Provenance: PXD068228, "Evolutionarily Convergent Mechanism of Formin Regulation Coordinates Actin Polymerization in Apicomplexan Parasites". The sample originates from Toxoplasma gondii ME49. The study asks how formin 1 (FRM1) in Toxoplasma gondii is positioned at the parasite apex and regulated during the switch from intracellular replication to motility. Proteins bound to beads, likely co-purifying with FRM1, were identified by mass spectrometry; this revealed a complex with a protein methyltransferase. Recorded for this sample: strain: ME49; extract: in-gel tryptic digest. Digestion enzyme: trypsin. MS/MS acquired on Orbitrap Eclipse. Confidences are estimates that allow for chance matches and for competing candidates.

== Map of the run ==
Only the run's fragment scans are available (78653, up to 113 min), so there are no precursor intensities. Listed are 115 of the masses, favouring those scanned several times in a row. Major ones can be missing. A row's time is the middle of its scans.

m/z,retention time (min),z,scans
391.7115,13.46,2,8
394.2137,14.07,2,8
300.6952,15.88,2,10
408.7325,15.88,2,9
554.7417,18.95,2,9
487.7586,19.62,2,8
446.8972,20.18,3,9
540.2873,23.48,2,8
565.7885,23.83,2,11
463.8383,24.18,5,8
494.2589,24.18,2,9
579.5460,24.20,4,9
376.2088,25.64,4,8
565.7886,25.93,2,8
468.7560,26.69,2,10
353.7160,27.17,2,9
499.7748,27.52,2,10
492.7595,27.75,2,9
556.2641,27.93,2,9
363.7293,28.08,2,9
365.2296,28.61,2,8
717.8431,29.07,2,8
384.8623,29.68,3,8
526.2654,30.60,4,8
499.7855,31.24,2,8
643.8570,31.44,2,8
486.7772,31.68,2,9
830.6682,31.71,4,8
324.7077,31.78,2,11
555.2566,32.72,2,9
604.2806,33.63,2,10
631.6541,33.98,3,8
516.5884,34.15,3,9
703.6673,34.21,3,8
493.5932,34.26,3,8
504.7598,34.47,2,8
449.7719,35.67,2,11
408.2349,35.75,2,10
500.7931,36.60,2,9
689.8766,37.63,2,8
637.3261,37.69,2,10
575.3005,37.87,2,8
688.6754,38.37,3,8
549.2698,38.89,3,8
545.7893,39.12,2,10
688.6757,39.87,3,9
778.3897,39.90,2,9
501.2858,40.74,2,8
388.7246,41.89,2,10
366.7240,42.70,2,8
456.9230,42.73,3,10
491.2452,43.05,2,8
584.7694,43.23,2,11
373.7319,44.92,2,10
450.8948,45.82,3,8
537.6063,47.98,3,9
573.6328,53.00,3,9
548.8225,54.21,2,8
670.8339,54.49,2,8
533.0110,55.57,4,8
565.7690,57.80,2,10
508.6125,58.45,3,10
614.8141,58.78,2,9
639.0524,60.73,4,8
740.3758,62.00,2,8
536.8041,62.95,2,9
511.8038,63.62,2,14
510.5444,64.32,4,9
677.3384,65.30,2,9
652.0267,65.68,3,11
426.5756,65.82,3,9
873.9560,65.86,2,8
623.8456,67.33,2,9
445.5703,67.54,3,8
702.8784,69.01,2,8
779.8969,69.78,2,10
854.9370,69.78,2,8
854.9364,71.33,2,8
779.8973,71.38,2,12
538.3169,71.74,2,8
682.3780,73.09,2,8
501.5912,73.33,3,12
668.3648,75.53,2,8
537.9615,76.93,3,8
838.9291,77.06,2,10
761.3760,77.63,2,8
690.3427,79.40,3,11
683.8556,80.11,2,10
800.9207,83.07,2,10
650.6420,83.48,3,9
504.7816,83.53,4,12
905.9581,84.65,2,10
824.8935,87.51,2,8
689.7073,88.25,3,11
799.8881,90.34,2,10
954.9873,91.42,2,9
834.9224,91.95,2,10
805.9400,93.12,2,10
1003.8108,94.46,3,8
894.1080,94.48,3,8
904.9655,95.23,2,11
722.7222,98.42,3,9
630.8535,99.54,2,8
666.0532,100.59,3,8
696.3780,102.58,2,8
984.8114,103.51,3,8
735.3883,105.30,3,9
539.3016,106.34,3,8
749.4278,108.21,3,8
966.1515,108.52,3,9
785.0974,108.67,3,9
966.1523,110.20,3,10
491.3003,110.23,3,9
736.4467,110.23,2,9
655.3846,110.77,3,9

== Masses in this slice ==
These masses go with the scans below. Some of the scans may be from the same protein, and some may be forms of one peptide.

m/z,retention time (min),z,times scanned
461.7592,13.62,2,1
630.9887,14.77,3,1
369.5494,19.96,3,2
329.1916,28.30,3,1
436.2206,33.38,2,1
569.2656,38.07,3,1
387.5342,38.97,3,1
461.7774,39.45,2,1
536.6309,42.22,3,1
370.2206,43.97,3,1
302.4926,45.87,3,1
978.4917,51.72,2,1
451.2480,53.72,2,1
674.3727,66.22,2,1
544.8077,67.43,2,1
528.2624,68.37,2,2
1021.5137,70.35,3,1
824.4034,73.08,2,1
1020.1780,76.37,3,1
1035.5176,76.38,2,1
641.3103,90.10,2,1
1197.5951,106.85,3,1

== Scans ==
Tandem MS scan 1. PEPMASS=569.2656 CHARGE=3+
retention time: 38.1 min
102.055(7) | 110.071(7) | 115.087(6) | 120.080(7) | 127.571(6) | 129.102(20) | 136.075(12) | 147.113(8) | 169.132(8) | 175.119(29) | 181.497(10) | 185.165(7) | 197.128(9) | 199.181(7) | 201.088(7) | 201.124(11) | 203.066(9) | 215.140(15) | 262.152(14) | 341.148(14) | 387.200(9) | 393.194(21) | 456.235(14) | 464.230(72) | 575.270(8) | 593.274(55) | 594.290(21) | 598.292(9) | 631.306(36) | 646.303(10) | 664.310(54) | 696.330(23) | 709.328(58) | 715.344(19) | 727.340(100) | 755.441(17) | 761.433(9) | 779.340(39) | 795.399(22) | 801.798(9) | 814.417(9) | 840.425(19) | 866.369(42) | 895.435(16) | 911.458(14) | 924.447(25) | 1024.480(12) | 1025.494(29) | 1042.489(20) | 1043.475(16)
Candidate peptides:
1. ETRPGADLSDAEAMSR | secure, 99%
From: RNA pseudouridine synthase superfamily protein (TGME49_306660, S8EVM2)
Explained peaks: 102.055 is a1 | 175.119 is y1 | 201.088 is internal AE | 201.124 is internal LS | 203.066 is internal SD | 262.152 is y2 | 341.148 is internal PGAD | 387.200 is b3 | 393.194 is y3 | 464.230 is y4 | 593.274 is y5 | 646.303 is y6-H2O | 664.310 is y6 | 709.328 is b7-H2O | 727.340 is b7 | 779.340 is y7 | 840.425 is b8 | 866.369 is y8 | 1024.480 is b10-H2O | 1042.489 is b10

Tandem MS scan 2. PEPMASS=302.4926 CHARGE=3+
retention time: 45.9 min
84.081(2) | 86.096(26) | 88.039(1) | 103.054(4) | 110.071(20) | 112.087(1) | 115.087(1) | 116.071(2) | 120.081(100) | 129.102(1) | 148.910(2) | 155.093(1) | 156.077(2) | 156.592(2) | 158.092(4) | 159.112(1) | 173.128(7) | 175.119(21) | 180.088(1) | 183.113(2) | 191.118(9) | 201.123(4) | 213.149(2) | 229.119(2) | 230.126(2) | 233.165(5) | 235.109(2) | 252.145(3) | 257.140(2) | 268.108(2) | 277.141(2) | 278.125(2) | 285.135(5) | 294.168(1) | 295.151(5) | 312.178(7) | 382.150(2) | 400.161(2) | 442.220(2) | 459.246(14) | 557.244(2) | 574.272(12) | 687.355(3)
Candidate peptides:
1. AFLDFHR | secure, 99%
From: RNA pseudouridine synthase superfamily protein (TGME49_306660, S8EVM2)
Explained peaks: 86.096 is imm. L/I | 88.039 is imm. D | 110.071 is imm. H | 112.087 is imm. R-NH3 | 120.081 is imm. F | 156.592 is y2²⁺ | 158.092 is y1-NH3 | 175.119 is y1 | 191.118 is a2 | 201.123 is internal LD-CO | 229.119 is internal LD | 230.126 is y3²⁺ | 257.140 is internal FH-CO | 285.135 is internal FH | 294.168 is y2-H2O | 295.151 is y2-NH3 | 312.178 is y2 | 400.161 is internal DFH | 442.220 is y3-NH3 | 459.246 is y3 | 557.244 is y4-NH3 | 574.272 is y4 | 687.355 is y5

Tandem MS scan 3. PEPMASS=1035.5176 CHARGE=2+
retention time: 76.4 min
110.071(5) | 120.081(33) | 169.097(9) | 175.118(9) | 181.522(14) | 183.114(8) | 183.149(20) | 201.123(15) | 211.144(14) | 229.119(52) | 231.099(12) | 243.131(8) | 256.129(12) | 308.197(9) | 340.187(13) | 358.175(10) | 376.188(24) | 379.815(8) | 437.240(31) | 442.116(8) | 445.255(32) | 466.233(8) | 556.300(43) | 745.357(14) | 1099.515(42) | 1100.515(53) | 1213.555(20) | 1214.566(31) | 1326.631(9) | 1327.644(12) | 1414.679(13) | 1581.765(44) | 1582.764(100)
Candidate peptides:
1. EVFLPASLNPQENADAQAR | secure, 99%
From: RNA pseudouridine synthase superfamily protein (TGME49_306660, S8EVM2)
Explained peaks: 120.081 is imm. F | 169.097 is internal PA | 175.118 is y1 | 183.149 is internal LP-CO | 201.123 is a2 | 211.144 is internal LP | 229.119 is b2 | 256.129 is internal PAS | 358.175 is b3-H2O | 376.188 is b3 | 445.255 is y4 | 745.357 is y7 | 1099.515 is y10 | 1100.515 is y10 isotope | 1213.555 is y11 | 1326.631 is y12 | 1327.644 is y12 isotope | 1581.765 is y15

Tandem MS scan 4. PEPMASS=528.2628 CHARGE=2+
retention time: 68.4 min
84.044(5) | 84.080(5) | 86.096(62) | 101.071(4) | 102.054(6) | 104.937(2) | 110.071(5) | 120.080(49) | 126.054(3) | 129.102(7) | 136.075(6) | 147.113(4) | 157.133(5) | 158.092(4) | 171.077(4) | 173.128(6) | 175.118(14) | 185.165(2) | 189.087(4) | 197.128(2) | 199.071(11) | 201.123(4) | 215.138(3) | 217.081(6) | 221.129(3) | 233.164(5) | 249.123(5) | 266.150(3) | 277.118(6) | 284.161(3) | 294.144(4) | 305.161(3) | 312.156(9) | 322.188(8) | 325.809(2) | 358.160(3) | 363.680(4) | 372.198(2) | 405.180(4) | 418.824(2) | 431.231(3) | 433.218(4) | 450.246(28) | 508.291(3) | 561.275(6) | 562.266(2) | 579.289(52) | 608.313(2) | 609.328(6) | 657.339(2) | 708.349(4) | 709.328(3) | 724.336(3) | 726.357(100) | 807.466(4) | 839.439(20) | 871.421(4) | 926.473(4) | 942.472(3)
Candidate peptides:
1. ESIFEQFR | secure, 99%
From: RNA pseudouridine synthase superfamily protein (TGME49_306660, S8EVM2)
Explained peaks: 84.044 is imm. E-H2O | 86.096 is imm. L/I | 101.071 is imm. Q | 102.054 is a1 | 120.080 is imm. F | 158.092 is y1-NH3 | 173.128 is internal SI-CO | 175.118 is y1 | 189.087 is a2 | 199.071 is b2-H2O | 201.123 is internal SI | 217.081 is b2 | 249.123 is internal FE-CO | 277.118 is internal FE | 305.161 is y2-NH3 | 312.156 is b3-H2O | 322.188 is y2 | 363.680 is y5²⁺ | 433.218 is y3-NH3 | 450.246 is y3 | 561.275 is y4-H2O | 562.266 is y4-NH3 | 579.289 is y4 | 708.349 is y5-H2O | 709.328 is y5-NH3 | 726.357 is y5 | 839.439 is y6 | 926.473 is y7

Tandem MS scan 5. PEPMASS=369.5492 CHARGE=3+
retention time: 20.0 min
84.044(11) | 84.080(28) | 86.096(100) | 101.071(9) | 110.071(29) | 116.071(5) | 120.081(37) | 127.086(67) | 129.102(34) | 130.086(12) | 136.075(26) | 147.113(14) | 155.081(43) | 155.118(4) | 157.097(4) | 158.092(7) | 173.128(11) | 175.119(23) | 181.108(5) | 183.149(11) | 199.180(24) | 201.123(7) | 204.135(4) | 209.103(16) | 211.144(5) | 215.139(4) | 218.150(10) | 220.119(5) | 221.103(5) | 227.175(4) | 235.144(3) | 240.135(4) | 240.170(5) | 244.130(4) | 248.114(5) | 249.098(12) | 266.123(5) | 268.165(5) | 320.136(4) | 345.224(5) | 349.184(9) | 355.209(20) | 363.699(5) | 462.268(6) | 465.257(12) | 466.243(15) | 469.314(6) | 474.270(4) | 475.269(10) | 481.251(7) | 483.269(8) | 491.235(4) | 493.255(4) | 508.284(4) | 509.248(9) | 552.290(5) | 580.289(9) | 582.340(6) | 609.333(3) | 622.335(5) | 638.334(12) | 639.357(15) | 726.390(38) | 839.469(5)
Candidate peptides:
1. GPLLSGVQHAK | secure, 99%
From: RNA pseudouridine synthase superfamily protein (TGME49_306660, S8EVM2)
Explained peaks: 84.044 is imm. Q-NH3 | 84.080 is imm. K-NH3 | 86.096 is imm. L/I | 101.071 is imm. Q | 110.071 is imm. H | 127.086 is a2 | 129.102 is y1-H2O | 130.086 is y1-NH3 | 147.113 is y1 | 155.081 is b2 | 157.097 is internal GV | 181.108 is internal HA-CO | 183.149 is internal PL-CO | 199.180 is internal LL-CO | 201.123 is y2-NH3 | 209.103 is internal HA | 211.144 is internal PL | 218.150 is y2 | 227.175 is internal LL | 240.170 is a3 | 244.130 is internal SGV | 266.123 is internal QH | 268.165 is b3 | 355.209 is y3 | 363.699 is y7²⁺ | 465.257 is y4-H2O | 466.243 is y4-NH3 | 483.269 is y4 | 582.340 is y5 | 622.335 is y6-NH3 | 639.357 is y6 | 726.390 is y7 | 839.469 is y8

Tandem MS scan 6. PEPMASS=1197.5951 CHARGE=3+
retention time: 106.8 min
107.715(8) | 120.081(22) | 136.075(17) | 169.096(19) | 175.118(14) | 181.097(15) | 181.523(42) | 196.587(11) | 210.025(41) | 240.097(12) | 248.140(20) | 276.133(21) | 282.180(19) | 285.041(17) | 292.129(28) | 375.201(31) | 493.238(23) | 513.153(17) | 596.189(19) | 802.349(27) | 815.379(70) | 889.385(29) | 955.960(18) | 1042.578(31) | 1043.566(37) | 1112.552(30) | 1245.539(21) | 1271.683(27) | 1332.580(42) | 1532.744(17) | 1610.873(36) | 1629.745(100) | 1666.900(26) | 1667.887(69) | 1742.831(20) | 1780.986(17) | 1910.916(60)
Candidate peptides:
1. QFVLSQQSGGSTSFLLPALPSLSENLSGHDSSGSR | probable, 90%
From: RNA pseudouridine synthase superfamily protein (TGME49_306660, S8EVM2)
Explained peaks: 120.081 is imm. F | 169.096 is internal PA | 175.118 is y1 | 248.140 is a2 | 276.133 is b2 | 282.180 is internal LPA | 375.201 is b3 | 493.238 is y5 | 802.349 is y8 | 815.379 is y16²⁺ | 889.385 is y9 | 955.960 is y19²⁺ | 1245.539 is y12 | 1332.580 is y13 | 1629.745 is y16 | 1742.831 is y17 | 1910.916 is y19

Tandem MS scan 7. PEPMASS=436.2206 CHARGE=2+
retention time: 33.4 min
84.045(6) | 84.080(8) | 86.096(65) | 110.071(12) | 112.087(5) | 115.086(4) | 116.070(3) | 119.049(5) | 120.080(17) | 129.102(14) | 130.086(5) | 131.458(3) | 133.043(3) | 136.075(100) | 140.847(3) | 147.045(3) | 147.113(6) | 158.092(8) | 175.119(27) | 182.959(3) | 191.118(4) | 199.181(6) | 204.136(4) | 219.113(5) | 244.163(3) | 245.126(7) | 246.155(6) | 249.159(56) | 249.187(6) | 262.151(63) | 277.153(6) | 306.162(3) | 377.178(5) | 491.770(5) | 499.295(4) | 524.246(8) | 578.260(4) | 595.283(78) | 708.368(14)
Candidate peptides:
1. YIAFDSR | secure, 99%
From: RNA pseudouridine synthase superfamily protein (TGME49_306660, S8EVM2)
Explained peaks: 86.096 is imm. L/I | 112.087 is imm. R-NH3 | 120.080 is imm. F | 136.075 is imm. Y | 158.092 is y1-NH3 | 175.119 is y1 | 191.118 is internal AF-CO | 219.113 is internal AF | 245.126 is y2-NH3 | 249.159 is a2 | 262.151 is y2 | 277.153 is b2 | 377.178 is y3 | 524.246 is y4 | 578.260 is y5-NH3 | 595.283 is y5 | 708.368 is y6

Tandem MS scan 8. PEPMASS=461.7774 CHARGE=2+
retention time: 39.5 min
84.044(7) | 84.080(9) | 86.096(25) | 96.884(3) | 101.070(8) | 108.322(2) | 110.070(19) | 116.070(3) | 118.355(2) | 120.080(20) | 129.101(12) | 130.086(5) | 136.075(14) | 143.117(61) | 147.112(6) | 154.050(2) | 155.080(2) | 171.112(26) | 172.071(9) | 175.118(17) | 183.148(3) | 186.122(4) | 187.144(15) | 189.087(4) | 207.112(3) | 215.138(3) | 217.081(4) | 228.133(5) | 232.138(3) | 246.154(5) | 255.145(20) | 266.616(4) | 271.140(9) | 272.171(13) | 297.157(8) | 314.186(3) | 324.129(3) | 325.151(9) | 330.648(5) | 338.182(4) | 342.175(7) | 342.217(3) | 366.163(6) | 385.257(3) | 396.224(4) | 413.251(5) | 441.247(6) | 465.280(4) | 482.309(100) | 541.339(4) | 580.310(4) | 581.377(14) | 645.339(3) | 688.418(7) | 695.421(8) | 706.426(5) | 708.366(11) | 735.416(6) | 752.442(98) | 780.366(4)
Candidate peptides:
1. AVGNVPLPR | secure, 99%
From: RNA pseudouridine synthase superfamily protein (TGME49_306660, S8EVM2)
Explained peaks: 86.096 is imm. L/I | 143.117 is a2 | 171.112 is b2 | 172.071 is internal GN | 175.118 is y1 | 228.133 is b3 | 255.145 is y2-NH3 | 271.140 is internal VGN | 272.171 is y2 | 325.151 is b4-NH3 | 342.175 is b4 | 385.257 is y3 | 413.251 is a5 | 441.247 is b5 | 465.280 is y4-NH3 | 482.309 is y4 | 581.377 is y5 | 695.421 is y6 | 735.416 is y7-NH3 | 752.442 is y7

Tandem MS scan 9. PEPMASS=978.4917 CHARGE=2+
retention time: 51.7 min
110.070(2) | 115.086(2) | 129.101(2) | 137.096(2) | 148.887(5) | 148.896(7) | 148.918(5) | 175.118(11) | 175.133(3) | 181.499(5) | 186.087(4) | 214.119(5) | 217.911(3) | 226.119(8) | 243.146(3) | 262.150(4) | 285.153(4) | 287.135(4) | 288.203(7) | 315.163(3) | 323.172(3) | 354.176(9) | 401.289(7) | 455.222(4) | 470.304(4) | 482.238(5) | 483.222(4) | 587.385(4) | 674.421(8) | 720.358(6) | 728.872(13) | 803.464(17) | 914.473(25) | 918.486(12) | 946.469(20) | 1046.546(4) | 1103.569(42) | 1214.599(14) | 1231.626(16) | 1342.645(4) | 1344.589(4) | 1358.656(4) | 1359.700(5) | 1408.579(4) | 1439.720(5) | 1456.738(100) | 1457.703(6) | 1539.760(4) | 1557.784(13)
Candidate peptides:
1. GGVGQTPQQGQDESSVLLR | secure, 99%
From: RNA pseudouridine synthase superfamily protein (TGME49_306660, S8EVM2)
Explained peaks: 175.118 is y1 | 186.087 is internal GQ | 214.119 is b3 | 226.119 is internal PQ | 285.153 is internal VGQ | 287.135 is internal GQT | 288.203 is y2 | 354.176 is internal PQQ | 401.289 is y3 | 455.222 is internal QTPQ | 482.238 is b6-H2O | 483.222 is b6-NH3 | 587.385 is y5 | 674.421 is y6 | 720.358 is y13-NH3²⁺ | 728.872 is y13²⁺ | 803.464 is y7 | 918.486 is y8 | 1046.546 is y9 | 1103.569 is y10 | 1214.599 is y11-NH3 | 1231.626 is y11 | 1342.645 is y12-NH3 | 1359.700 is y12 | 1439.720 is y13-NH3 | 1456.738 is y13 | 1539.760 is y14-H2O | 1557.784 is y14

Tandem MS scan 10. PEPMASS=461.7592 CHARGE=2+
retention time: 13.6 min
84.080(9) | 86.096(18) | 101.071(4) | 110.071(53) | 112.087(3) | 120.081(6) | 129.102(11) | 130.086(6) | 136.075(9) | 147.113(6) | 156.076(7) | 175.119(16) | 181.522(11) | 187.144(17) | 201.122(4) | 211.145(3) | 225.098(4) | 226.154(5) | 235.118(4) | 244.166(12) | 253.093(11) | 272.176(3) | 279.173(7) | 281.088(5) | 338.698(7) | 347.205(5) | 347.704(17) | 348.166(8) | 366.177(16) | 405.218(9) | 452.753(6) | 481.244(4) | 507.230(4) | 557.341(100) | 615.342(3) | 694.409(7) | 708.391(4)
Candidate peptides:
1. IDHPIATR | secure, 99%
From: RNA pseudouridine synthase superfamily protein (TGME49_306660, S8EVM2)
Explained peaks: 86.096 is imm. L/I | 110.071 is imm. H | 112.087 is imm. R-NH3 | 175.119 is y1 | 201.122 is a2 | 211.145 is internal PI | 225.098 is internal DH-CO | 235.118 is internal HP | 253.093 is internal DH | 279.173 is y5²⁺ | 338.698 is y6-H2O²⁺ | 347.205 is y3 | 347.704 is y6²⁺ | 348.166 is b3-H2O | 366.177 is b3 | 405.218 is y7²⁺ | 452.753 is p-H2O²⁺ | 557.341 is y5 | 694.409 is y6

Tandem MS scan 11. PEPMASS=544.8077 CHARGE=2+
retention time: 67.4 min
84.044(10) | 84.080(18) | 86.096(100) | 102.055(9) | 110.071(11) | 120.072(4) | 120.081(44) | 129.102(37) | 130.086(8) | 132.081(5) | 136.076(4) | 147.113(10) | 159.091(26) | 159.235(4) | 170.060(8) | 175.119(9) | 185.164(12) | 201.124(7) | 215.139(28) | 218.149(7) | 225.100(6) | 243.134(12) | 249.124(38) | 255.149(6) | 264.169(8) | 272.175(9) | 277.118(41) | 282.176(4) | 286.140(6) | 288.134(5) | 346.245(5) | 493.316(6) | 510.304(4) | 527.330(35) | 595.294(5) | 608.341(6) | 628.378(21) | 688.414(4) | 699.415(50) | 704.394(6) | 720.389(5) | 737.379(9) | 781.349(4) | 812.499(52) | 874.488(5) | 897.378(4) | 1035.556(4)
Candidate peptides:
1. FEIATPALAR | secure, 99%
From: RNA pseudouridine synthase superfamily protein (TGME49_306660, S8EVM2)
Explained peaks: 84.044 is imm. E-H2O | 86.096 is imm. L/I | 102.055 is imm. E | 120.081 is imm. F | 175.119 is y1 | 215.139 is internal EI-CO | 243.134 is internal EI | 249.124 is a2 | 264.169 is y5²⁺ | 277.118 is b2 | 510.304 is y5-NH3 | 527.330 is y5 | 628.378 is y6 | 699.415 is y7 | 812.499 is y8

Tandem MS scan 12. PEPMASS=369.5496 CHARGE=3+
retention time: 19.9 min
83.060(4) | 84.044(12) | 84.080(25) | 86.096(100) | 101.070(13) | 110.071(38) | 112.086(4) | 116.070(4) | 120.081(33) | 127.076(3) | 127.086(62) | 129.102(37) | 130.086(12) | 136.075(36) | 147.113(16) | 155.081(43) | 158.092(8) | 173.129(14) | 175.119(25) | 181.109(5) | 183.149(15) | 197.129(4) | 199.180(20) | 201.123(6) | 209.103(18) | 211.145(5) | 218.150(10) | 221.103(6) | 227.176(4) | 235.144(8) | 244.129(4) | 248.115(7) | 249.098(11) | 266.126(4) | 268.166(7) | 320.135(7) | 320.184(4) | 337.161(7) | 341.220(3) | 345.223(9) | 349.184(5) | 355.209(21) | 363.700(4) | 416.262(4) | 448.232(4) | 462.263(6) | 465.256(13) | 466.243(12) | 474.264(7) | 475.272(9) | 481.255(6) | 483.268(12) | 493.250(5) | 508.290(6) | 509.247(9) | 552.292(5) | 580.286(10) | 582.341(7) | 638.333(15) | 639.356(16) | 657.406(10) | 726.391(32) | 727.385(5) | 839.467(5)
The same precursor as scan 5 and at about the same time. Shared peaks include scan 5's y2, y3, y4, y5, y6, y7, y7²⁺ and y8.
Candidate peptides:
1. GPLLSGVQHAK | secure, 99%
From: RNA pseudouridine synthase superfamily protein (TGME49_306660, S8EVM2)
Explained peaks: 84.044 is imm. Q-NH3 | 84.080 is imm. K-NH3 | 86.096 is imm. L/I | 101.070 is imm. Q | 110.071 is imm. H | 127.086 is a2 | 129.102 is y1-H2O | 130.086 is y1-NH3 | 147.113 is y1 | 155.081 is b2 | 181.109 is internal HA-CO | 183.149 is internal PL-CO | 199.180 is internal LL-CO | 201.123 is y2-NH3 | 209.103 is internal HA | 211.145 is internal PL | 218.150 is y2 | 227.176 is internal LL | 244.129 is internal SGV | 266.126 is internal QH | 268.166 is b3 | 320.184 is y6²⁺ | 337.161 is internal QHA | 355.209 is y3 | 363.700 is y7²⁺ | 465.256 is y4-H2O | 466.243 is y4-NH3 | 483.268 is y4 | 582.341 is y5 | 639.356 is y6 | 726.391 is y7 | 839.467 is y8

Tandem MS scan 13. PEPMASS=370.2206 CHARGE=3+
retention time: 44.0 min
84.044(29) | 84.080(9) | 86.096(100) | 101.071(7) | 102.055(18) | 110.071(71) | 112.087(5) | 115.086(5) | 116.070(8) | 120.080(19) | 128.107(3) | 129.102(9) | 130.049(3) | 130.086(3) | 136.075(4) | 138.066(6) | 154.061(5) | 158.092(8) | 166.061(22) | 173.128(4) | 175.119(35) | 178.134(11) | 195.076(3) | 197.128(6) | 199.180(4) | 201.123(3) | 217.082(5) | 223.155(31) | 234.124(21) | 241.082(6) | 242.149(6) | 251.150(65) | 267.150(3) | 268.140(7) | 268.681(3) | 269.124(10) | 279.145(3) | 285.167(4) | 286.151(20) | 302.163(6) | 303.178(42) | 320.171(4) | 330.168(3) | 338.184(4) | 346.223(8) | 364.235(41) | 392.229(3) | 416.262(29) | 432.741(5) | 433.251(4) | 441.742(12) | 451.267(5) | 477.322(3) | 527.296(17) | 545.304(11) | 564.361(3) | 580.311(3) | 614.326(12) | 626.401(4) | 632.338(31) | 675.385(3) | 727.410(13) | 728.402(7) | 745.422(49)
Candidate peptides:
1. LLHLSELQR | secure, 99%
From: RNA pseudouridine synthase superfamily protein (TGME49_306660, S8EVM2)
Explained peaks: 84.044 is imm. E-H2O | 86.096 is imm. L/I | 101.071 is imm. Q | 102.055 is imm. E | 110.071 is imm. H | 112.087 is imm. R-NH3 | 158.092 is y1-NH3 | 173.128 is internal LS-CO | 175.119 is y1 | 199.180 is a2 | 201.123 is internal LS | 217.082 is internal SE | 223.155 is internal LH-CO | 242.149 is internal LQ | 251.150 is internal LH | 285.167 is y2-H2O | 286.151 is y2-NH3 | 303.178 is y2 | 320.171 is internal HLS-H2O | 330.168 is internal LSE | 338.184 is internal HLS | 346.223 is b3-H2O | 364.235 is b3 | 416.262 is y3 | 432.741 is y7-H2O²⁺ | 441.742 is y7²⁺ | 451.267 is internal LHLS | 477.322 is b4 | 527.296 is y4-H2O | 545.304 is y4 | 614.326 is y5-H2O | 632.338 is y5 | 675.385 is b6-H2O | 727.410 is y6-H2O | 728.402 is y6-NH3 | 745.422 is y6

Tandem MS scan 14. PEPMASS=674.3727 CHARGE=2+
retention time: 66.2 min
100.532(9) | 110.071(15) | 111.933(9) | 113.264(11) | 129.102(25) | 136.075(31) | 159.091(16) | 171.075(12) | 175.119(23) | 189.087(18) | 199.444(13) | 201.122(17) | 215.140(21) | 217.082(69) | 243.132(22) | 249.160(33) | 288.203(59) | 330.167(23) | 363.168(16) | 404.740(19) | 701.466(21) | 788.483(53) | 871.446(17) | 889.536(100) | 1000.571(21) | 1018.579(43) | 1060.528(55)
Candidate peptides:
1. TDLETSGSLLIAK | probable, 90%
From: RNA pseudouridine synthase superfamily protein (TGME49_306660, S8EVM2)
Explained peaks: 129.102 is y1-H2O | 189.087 is a2 | 201.122 is y2-NH3 | 215.140 is internal LE-CO | 217.082 is b2 | 243.132 is internal LE | 330.167 is b3 | 788.483 is y8 | 889.536 is y9 | 1000.571 is y10-H2O | 1018.579 is y10

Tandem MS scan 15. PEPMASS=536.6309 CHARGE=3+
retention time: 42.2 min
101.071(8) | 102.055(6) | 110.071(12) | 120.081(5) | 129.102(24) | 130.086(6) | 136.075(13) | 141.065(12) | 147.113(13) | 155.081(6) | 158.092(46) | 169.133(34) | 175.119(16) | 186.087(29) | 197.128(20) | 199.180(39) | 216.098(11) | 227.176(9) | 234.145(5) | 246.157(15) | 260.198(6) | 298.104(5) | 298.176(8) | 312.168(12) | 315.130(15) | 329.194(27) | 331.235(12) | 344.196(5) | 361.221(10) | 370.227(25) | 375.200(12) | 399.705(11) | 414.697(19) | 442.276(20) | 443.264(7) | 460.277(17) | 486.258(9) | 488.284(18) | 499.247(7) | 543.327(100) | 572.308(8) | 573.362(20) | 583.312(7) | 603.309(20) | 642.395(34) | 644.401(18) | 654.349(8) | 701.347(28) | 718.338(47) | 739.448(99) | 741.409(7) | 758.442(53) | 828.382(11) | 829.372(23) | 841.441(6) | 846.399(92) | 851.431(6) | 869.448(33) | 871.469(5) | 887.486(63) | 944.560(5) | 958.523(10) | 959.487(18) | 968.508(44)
Candidate peptides:
1. SQKVEEPAPVTLPGR | secure, 99%
From: RNA pseudouridine synthase superfamily protein (TGME49_306660, S8EVM2)
Explained peaks: 101.071 is imm. Q | 102.055 is imm. E | 158.092 is y1-NH3 | 175.119 is y1 | 216.098 is b2 | 298.176 is internal PVT | 312.168 is y3-NH3 | 329.194 is y3 | 344.196 is b3 | 361.221 is y7-H2O²⁺ | 370.227 is y7²⁺ | 399.705 is b7²⁺ | 442.276 is y4 | 443.264 is b4 | 486.258 is internal KVEE | 543.327 is y5 | 572.308 is b5 | 583.312 is y11²⁺ | 642.395 is y6 | 701.347 is b6 | 739.448 is y7 | 841.441 is a8 | 851.431 is b8-H2O | 869.448 is b8

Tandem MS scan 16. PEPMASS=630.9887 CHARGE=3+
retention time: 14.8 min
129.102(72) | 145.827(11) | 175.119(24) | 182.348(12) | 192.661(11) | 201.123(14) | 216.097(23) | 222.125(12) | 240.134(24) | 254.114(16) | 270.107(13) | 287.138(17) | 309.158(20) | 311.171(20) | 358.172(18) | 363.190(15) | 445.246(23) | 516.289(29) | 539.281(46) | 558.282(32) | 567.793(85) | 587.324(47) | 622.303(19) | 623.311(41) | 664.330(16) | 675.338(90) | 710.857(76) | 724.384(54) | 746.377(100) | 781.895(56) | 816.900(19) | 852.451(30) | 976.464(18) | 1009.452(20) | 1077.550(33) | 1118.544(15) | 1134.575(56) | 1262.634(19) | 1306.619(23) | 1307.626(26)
Candidate peptides:
1. ISQAAASQGPQQHAAAQAR | secure, 99%
From: RNA pseudouridine synthase superfamily protein (TGME49_306660, S8EVM2)
Explained peaks: 175.119 is y1 | 201.123 is b2 | 216.097 is internal SQ | 311.171 is b3-H2O | 358.172 is internal SQAA | 445.246 is y4 | 516.289 is y5 | 539.281 is y10²⁺ | 567.793 is y11²⁺ | 587.324 is y6 | 623.311 is y12-NH3²⁺ | 675.338 is y13²⁺ | 710.857 is y14²⁺ | 724.384 is y7 | 746.377 is y15²⁺ | 781.895 is y16²⁺ | 852.451 is y8 | 1077.550 is y10 | 1134.575 is y11 | 1262.634 is y12

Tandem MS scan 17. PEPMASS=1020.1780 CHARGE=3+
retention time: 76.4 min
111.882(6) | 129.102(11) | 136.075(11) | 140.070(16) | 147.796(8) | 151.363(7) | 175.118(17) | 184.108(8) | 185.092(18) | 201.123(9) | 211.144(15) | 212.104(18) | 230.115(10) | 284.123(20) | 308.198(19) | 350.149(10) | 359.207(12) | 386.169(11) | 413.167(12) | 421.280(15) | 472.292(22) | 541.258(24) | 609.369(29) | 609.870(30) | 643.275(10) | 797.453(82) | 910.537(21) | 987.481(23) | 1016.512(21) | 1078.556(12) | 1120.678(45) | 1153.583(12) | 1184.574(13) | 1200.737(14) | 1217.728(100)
Candidate peptides:
1. QTPADEKPATC[Carbamidomethyl]PSSENQPPLLPVELPSR | probable, 90%
From: RNA pseudouridine synthase superfamily protein (TGME49_306660, S8EVM2)
Explained peaks: 175.118 is y1 | 185.092 is internal PS | 211.144 is internal PL | 212.104 is b2-H2O | 230.115 is b2 | 284.123 is internal PAD | 308.198 is internal PPL | 359.207 is y3 | 413.167 is internal PADE | 421.280 is internal PPLL | 472.292 is y4 | 609.369 is y11²⁺ | 609.870 is y11²⁺ isotope | 643.275 is internal PSSENQ | 797.453 is y7 | 910.537 is y8 | 1120.678 is y10 | 1217.728 is y11

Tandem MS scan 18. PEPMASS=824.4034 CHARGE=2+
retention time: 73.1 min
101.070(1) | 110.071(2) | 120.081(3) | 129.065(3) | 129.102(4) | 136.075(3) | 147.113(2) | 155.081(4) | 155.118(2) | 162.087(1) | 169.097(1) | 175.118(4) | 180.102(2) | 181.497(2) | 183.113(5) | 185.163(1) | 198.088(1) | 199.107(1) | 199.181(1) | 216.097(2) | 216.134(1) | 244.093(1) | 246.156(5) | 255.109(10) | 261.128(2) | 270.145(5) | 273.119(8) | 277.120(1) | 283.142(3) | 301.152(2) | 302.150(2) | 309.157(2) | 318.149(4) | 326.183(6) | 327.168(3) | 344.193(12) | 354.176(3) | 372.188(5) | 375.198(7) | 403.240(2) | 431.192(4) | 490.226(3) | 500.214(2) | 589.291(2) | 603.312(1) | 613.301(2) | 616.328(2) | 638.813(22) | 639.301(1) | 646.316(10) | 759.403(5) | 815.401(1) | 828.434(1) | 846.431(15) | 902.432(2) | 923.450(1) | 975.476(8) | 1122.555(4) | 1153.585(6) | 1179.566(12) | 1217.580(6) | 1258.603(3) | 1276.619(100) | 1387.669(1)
Candidate peptides:
1. GASGVPGFESLGVDEAR | secure, 99%
From: RNA pseudouridine synthase superfamily protein (TGME49_306660, S8EVM2)
Explained peaks: 101.070 is a2 | 120.081 is imm. F | 129.065 is b2 | 155.081 is internal PG | 175.118 is y1 | 198.088 is b3-H2O | 216.097 is b3 | 246.156 is y2 | 255.109 is b4-H2O | 273.119 is b4 | 277.120 is internal FE | 302.150 is internal PGF | 344.193 is a5 | 354.176 is b5-H2O | 372.188 is b5 | 375.198 is y3 | 431.192 is internal PGFE | 490.226 is y4 | 589.291 is y5 | 638.813 is y12²⁺ | 646.316 is y6 | 759.403 is y7 | 815.401 is p-H2O²⁺ | 846.431 is y8 | 975.476 is y9 | 1179.566 is y11 | 1258.603 is y12-H2O | 1276.619 is y12

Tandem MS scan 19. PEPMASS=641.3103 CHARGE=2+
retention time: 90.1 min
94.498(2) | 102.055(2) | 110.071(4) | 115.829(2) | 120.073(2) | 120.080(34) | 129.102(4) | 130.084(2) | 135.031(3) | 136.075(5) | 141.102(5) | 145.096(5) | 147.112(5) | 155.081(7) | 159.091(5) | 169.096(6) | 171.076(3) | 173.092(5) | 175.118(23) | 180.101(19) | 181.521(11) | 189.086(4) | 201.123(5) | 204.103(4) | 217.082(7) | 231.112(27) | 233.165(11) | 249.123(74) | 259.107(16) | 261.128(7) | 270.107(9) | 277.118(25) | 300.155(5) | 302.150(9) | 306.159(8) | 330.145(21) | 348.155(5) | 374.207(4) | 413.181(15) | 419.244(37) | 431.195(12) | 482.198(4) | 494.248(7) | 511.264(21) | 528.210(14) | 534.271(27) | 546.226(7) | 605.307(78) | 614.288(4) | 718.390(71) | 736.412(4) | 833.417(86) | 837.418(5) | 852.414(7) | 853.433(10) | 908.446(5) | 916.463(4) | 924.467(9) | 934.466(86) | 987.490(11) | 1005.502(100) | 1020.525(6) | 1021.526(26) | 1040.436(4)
Candidate peptides:
1. EFATDLADLMR | secure, 99%
From: RNA pseudouridine synthase superfamily protein (TGME49_306660, S8EVM2)
Explained peaks: 102.055 is a1 | 120.080 is imm. F | 145.096 is internal AT-CO | 155.081 is internal AT-H2O | 173.092 is internal AT | 175.118 is y1 | 189.086 is internal TD-CO | 217.082 is internal TD | 249.123 is a2 | 259.107 is b2-H2O | 277.118 is b2 | 300.155 is internal DLA | 306.159 is y2 | 330.145 is b3-H2O | 348.155 is b3 | 419.244 is y3 | 431.195 is b4-H2O | 494.248 is y9-H2O²⁺ | 534.271 is y4 | 605.307 is y5 | 718.390 is y6 | 833.417 is y7 | 916.463 is y8-H2O | 934.466 is y8 | 987.490 is y9-H2O | 1005.502 is y9

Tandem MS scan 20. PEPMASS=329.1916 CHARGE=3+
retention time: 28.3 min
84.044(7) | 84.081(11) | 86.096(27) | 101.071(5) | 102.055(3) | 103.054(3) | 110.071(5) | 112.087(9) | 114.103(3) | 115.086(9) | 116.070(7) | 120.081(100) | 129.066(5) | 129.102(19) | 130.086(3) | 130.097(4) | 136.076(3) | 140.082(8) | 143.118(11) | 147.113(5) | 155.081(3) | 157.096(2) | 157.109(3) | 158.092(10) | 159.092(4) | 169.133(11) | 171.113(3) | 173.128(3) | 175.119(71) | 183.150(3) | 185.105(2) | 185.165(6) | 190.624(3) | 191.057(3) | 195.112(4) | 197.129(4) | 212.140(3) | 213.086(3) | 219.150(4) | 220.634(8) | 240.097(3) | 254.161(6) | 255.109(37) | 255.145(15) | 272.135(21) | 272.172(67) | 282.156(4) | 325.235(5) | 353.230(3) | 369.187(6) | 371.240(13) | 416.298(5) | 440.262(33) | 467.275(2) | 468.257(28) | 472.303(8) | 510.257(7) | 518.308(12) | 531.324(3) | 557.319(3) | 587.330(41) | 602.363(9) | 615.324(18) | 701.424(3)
Candidate peptides:
1. DRPVFVPR | secure, 99%
From: RNA pseudouridine synthase superfamily protein (TGME49_306660, S8EVM2)
Explained peaks: 112.087 is imm. R-NH3 | 120.081 is imm. F | 157.109 is y1-H2O | 158.092 is y1-NH3 | 169.133 is internal PV-CO | 175.119 is y1 | 197.129 is internal PV | 254.161 is y2-H2O | 255.109 is b2-NH3 | 255.145 is y2-NH3 | 272.135 is b2 | 272.172 is y2 | 353.230 is y3-H2O | 369.187 is b3 | 371.240 is y3 | 440.262 is a4 | 468.257 is b4 | 518.308 is y4 | 587.330 is a5 | 615.324 is b5

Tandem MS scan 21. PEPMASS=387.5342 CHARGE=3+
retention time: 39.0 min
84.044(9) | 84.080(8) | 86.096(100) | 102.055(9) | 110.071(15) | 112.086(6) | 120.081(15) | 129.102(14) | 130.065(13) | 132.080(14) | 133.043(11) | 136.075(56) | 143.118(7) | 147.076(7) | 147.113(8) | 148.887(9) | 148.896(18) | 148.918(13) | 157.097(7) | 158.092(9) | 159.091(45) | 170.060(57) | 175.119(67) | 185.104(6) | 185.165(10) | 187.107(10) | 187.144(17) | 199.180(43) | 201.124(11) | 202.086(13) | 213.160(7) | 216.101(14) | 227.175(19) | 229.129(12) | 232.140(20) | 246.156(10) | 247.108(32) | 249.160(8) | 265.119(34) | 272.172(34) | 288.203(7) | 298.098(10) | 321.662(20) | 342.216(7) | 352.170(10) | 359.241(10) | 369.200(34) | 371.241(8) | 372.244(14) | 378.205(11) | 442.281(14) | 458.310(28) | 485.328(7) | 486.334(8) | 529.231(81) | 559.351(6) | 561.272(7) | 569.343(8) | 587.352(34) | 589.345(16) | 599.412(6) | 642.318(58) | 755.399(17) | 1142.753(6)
Candidate peptides:
1. EYLLLC[Carbamidomethyl]HGR | secure, 99%
From: RNA pseudouridine synthase superfamily protein (TGME49_306660, S8EVM2)
Explained peaks: 84.044 is imm. E-H2O | 86.096 is imm. L/I | 102.055 is a1 | 110.071 is imm. H | 112.086 is imm. R-NH3 | 133.043 is imm. C(cam) | 136.075 is imm. Y | 158.092 is y1-NH3 | 175.119 is y1 | 185.104 is y3²⁺ | 199.180 is internal LL-CO | 227.175 is internal LL | 232.140 is y2 | 265.119 is y4²⁺ | 298.098 is internal C[Carbamidomethyl]H | 321.662 is y5²⁺ | 352.170 is y3-NH3 | 369.200 is y3 | 378.205 is y6²⁺ | 529.231 is y4 | 642.318 is y5 | 755.399 is y6

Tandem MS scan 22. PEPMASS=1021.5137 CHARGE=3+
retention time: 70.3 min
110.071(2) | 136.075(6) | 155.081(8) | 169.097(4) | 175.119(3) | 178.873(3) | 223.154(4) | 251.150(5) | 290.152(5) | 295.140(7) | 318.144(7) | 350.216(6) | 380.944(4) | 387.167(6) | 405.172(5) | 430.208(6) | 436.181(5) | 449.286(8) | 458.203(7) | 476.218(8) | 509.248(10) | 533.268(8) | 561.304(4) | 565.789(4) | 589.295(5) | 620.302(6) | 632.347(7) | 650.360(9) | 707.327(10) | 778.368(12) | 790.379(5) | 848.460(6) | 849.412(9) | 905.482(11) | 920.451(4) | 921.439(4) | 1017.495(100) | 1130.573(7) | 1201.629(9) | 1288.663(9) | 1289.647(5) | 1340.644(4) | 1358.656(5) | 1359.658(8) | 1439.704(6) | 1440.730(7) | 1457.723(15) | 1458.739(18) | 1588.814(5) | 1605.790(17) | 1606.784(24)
Candidate peptides:
1. HLVVSNPTGPPDGSVPGYSALPAAASSPSSSR | secure, 99%
From: RNA pseudouridine synthase superfamily protein (TGME49_306660, S8EVM2)
Explained peaks: 110.071 is imm. H | 136.075 is imm. Y | 155.081 is internal GP | 169.097 is internal PA | 175.119 is y1 | 223.154 is a2 | 251.150 is b2 | 318.144 is internal PGY | 350.216 is b3 | 449.286 is b4 | 509.248 is y11²⁺ | 533.268 is y5 | 565.789 is y12²⁺ | 589.295 is internal PGYSAL | 620.302 is y6 | 632.347 is b6-H2O | 650.360 is b6 | 707.327 is y7 | 778.368 is y8 | 848.460 is b8 | 849.412 is y9 | 905.482 is b9 | 920.451 is y10 | 1017.495 is y11 | 1130.573 is y12 | 1201.629 is y13 | 1288.663 is y14 | 1340.644 is b14-H2O | 1358.656 is b14 | 1439.704 is b15-H2O | 1440.730 is b15-NH3 | 1457.723 is b15 | 1458.739 is b15 isotope | 1605.790 is y17 | 1606.784 is y17 isotope

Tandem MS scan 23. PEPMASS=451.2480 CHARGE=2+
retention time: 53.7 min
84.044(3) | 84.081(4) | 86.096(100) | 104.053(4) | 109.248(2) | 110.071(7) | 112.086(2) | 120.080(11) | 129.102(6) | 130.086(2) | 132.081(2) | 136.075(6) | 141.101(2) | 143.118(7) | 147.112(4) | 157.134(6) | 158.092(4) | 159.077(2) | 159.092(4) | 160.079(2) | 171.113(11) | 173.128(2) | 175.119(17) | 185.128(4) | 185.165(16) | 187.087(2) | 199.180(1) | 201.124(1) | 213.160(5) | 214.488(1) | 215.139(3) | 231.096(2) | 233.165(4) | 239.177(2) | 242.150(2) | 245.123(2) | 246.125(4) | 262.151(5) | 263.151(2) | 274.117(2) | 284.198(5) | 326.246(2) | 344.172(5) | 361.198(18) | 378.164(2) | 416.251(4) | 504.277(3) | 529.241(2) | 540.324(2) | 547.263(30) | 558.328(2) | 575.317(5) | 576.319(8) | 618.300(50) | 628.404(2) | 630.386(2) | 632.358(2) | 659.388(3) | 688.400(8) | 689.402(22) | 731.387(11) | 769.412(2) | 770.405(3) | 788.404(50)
Candidate peptides:
1. LGLAGEWR | secure, 99%
From: RNA pseudouridine synthase superfamily protein (TGME49_306660, S8EVM2)
Explained peaks: 84.044 is imm. E-H2O | 86.096 is imm. L/I | 112.086 is imm. R-NH3 | 143.118 is a2 | 157.134 is internal LA-CO | 158.092 is y1-NH3 | 159.092 is imm. W | 171.113 is b2 | 175.119 is y1 | 185.128 is internal LA | 242.150 is internal GLA | 284.198 is b3 | 344.172 is y2-NH3 | 361.198 is y2 | 547.263 is y4 | 618.300 is y5 | 731.387 is y6 | 788.404 is y7
Further peaks fit a co-eluting peptide: LVLALESR (2+, m/z 450.78): 213.160 is b2 | 262.151 is y2 | 326.246 is b3 | 504.277 is y4 | 575.317 is y5 | 688.400 is y6

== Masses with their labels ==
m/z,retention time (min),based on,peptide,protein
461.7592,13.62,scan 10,IDHPIATR,RNA pseudouridine synthase superfamily protein (S8EVM2)
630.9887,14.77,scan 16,ISQAAASQGPQQHAAAQAR,RNA pseudouridine synthase superfamily protein (S8EVM2)
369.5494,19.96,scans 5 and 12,GPLLSGVQHAK,RNA pseudouridine synthase superfamily protein (S8EVM2)
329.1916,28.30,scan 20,DRPVFVPR,RNA pseudouridine synthase superfamily protein (S8EVM2)
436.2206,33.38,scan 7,YIAFDSR,RNA pseudouridine synthase superfamily protein (S8EVM2)
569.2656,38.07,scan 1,ETRPGADLSDAEAMSR,RNA pseudouridine synthase superfamily protein (S8EVM2)
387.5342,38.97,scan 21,EYLLLC[Carbamidomethyl]HGR,RNA pseudouridine synthase superfamily protein (S8EVM2)
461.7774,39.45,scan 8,AVGNVPLPR,RNA pseudouridine synthase superfamily protein (S8EVM2)
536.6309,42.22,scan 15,SQKVEEPAPVTLPGR,RNA pseudouridine synthase superfamily protein (S8EVM2)
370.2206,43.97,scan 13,LLHLSELQR,RNA pseudouridine synthase superfamily protein (S8EVM2)
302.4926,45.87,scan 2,AFLDFHR,RNA pseudouridine synthase superfamily protein (S8EVM2)
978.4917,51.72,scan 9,GGVGQTPQQGQDESSVLLR,RNA pseudouridine synthase superfamily protein (S8EVM2)
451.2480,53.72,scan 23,LGLAGEWR,RNA pseudouridine synthase superfamily protein (S8EVM2)
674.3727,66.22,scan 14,TDLETSGSLLIAK,RNA pseudouridine synthase superfamily protein (S8EVM2)
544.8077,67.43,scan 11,FEIATPALAR,RNA pseudouridine synthase superfamily protein (S8EVM2)
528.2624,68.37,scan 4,ESIFEQFR,RNA pseudouridine synthase superfamily protein (S8EVM2)
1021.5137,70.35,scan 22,HLVVSNPTGPPDGSVPGYSALPAAASSPSSSR,RNA pseudouridine synthase superfamily protein (S8EVM2)
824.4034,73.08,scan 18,GASGVPGFESLGVDEAR,RNA pseudouridine synthase superfamily protein (S8EVM2)
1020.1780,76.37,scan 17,QTPADEKPATC[Carbamidomethyl]PSSENQPPLLPVELPSR,RNA pseudouridine synthase superfamily protein (S8EVM2)
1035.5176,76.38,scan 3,EVFLPASLNPQENADAQAR,RNA pseudouridine synthase superfamily protein (S8EVM2)
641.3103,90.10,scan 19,EFATDLADLMR,RNA pseudouridine synthase superfamily protein (S8EVM2)
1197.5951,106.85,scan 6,QFVLSQQSGGSTSFLLPALPSLSENLSGHDSSGSR,RNA pseudouridine synthase superfamily protein (S8EVM2)

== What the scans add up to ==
- Scans 1, 2, 3, 4, 5, 6, 7, 8, 9, 10, 11, 12, 13, 14, 15, 16, 17, 18, 19, 20, 21, 22 and 23: 22 peptides of RNA pseudouridine synthase superfamily protein (TGME49_306660, S8EVM2). These scans cover residues 4583-4593, 4702-4709, 4765-4777, 4783-4790, 4797-4805, 4813-4820, 5040-5071, 5153-5167, 5191-5218, 5301-5308, 5330-5345, 5356-5366, 5432-5459, 5475-5481, 5567-5592, 5600-5618, 5783-5817, 5972-5988 and 6026-6044 of its 6535 residues.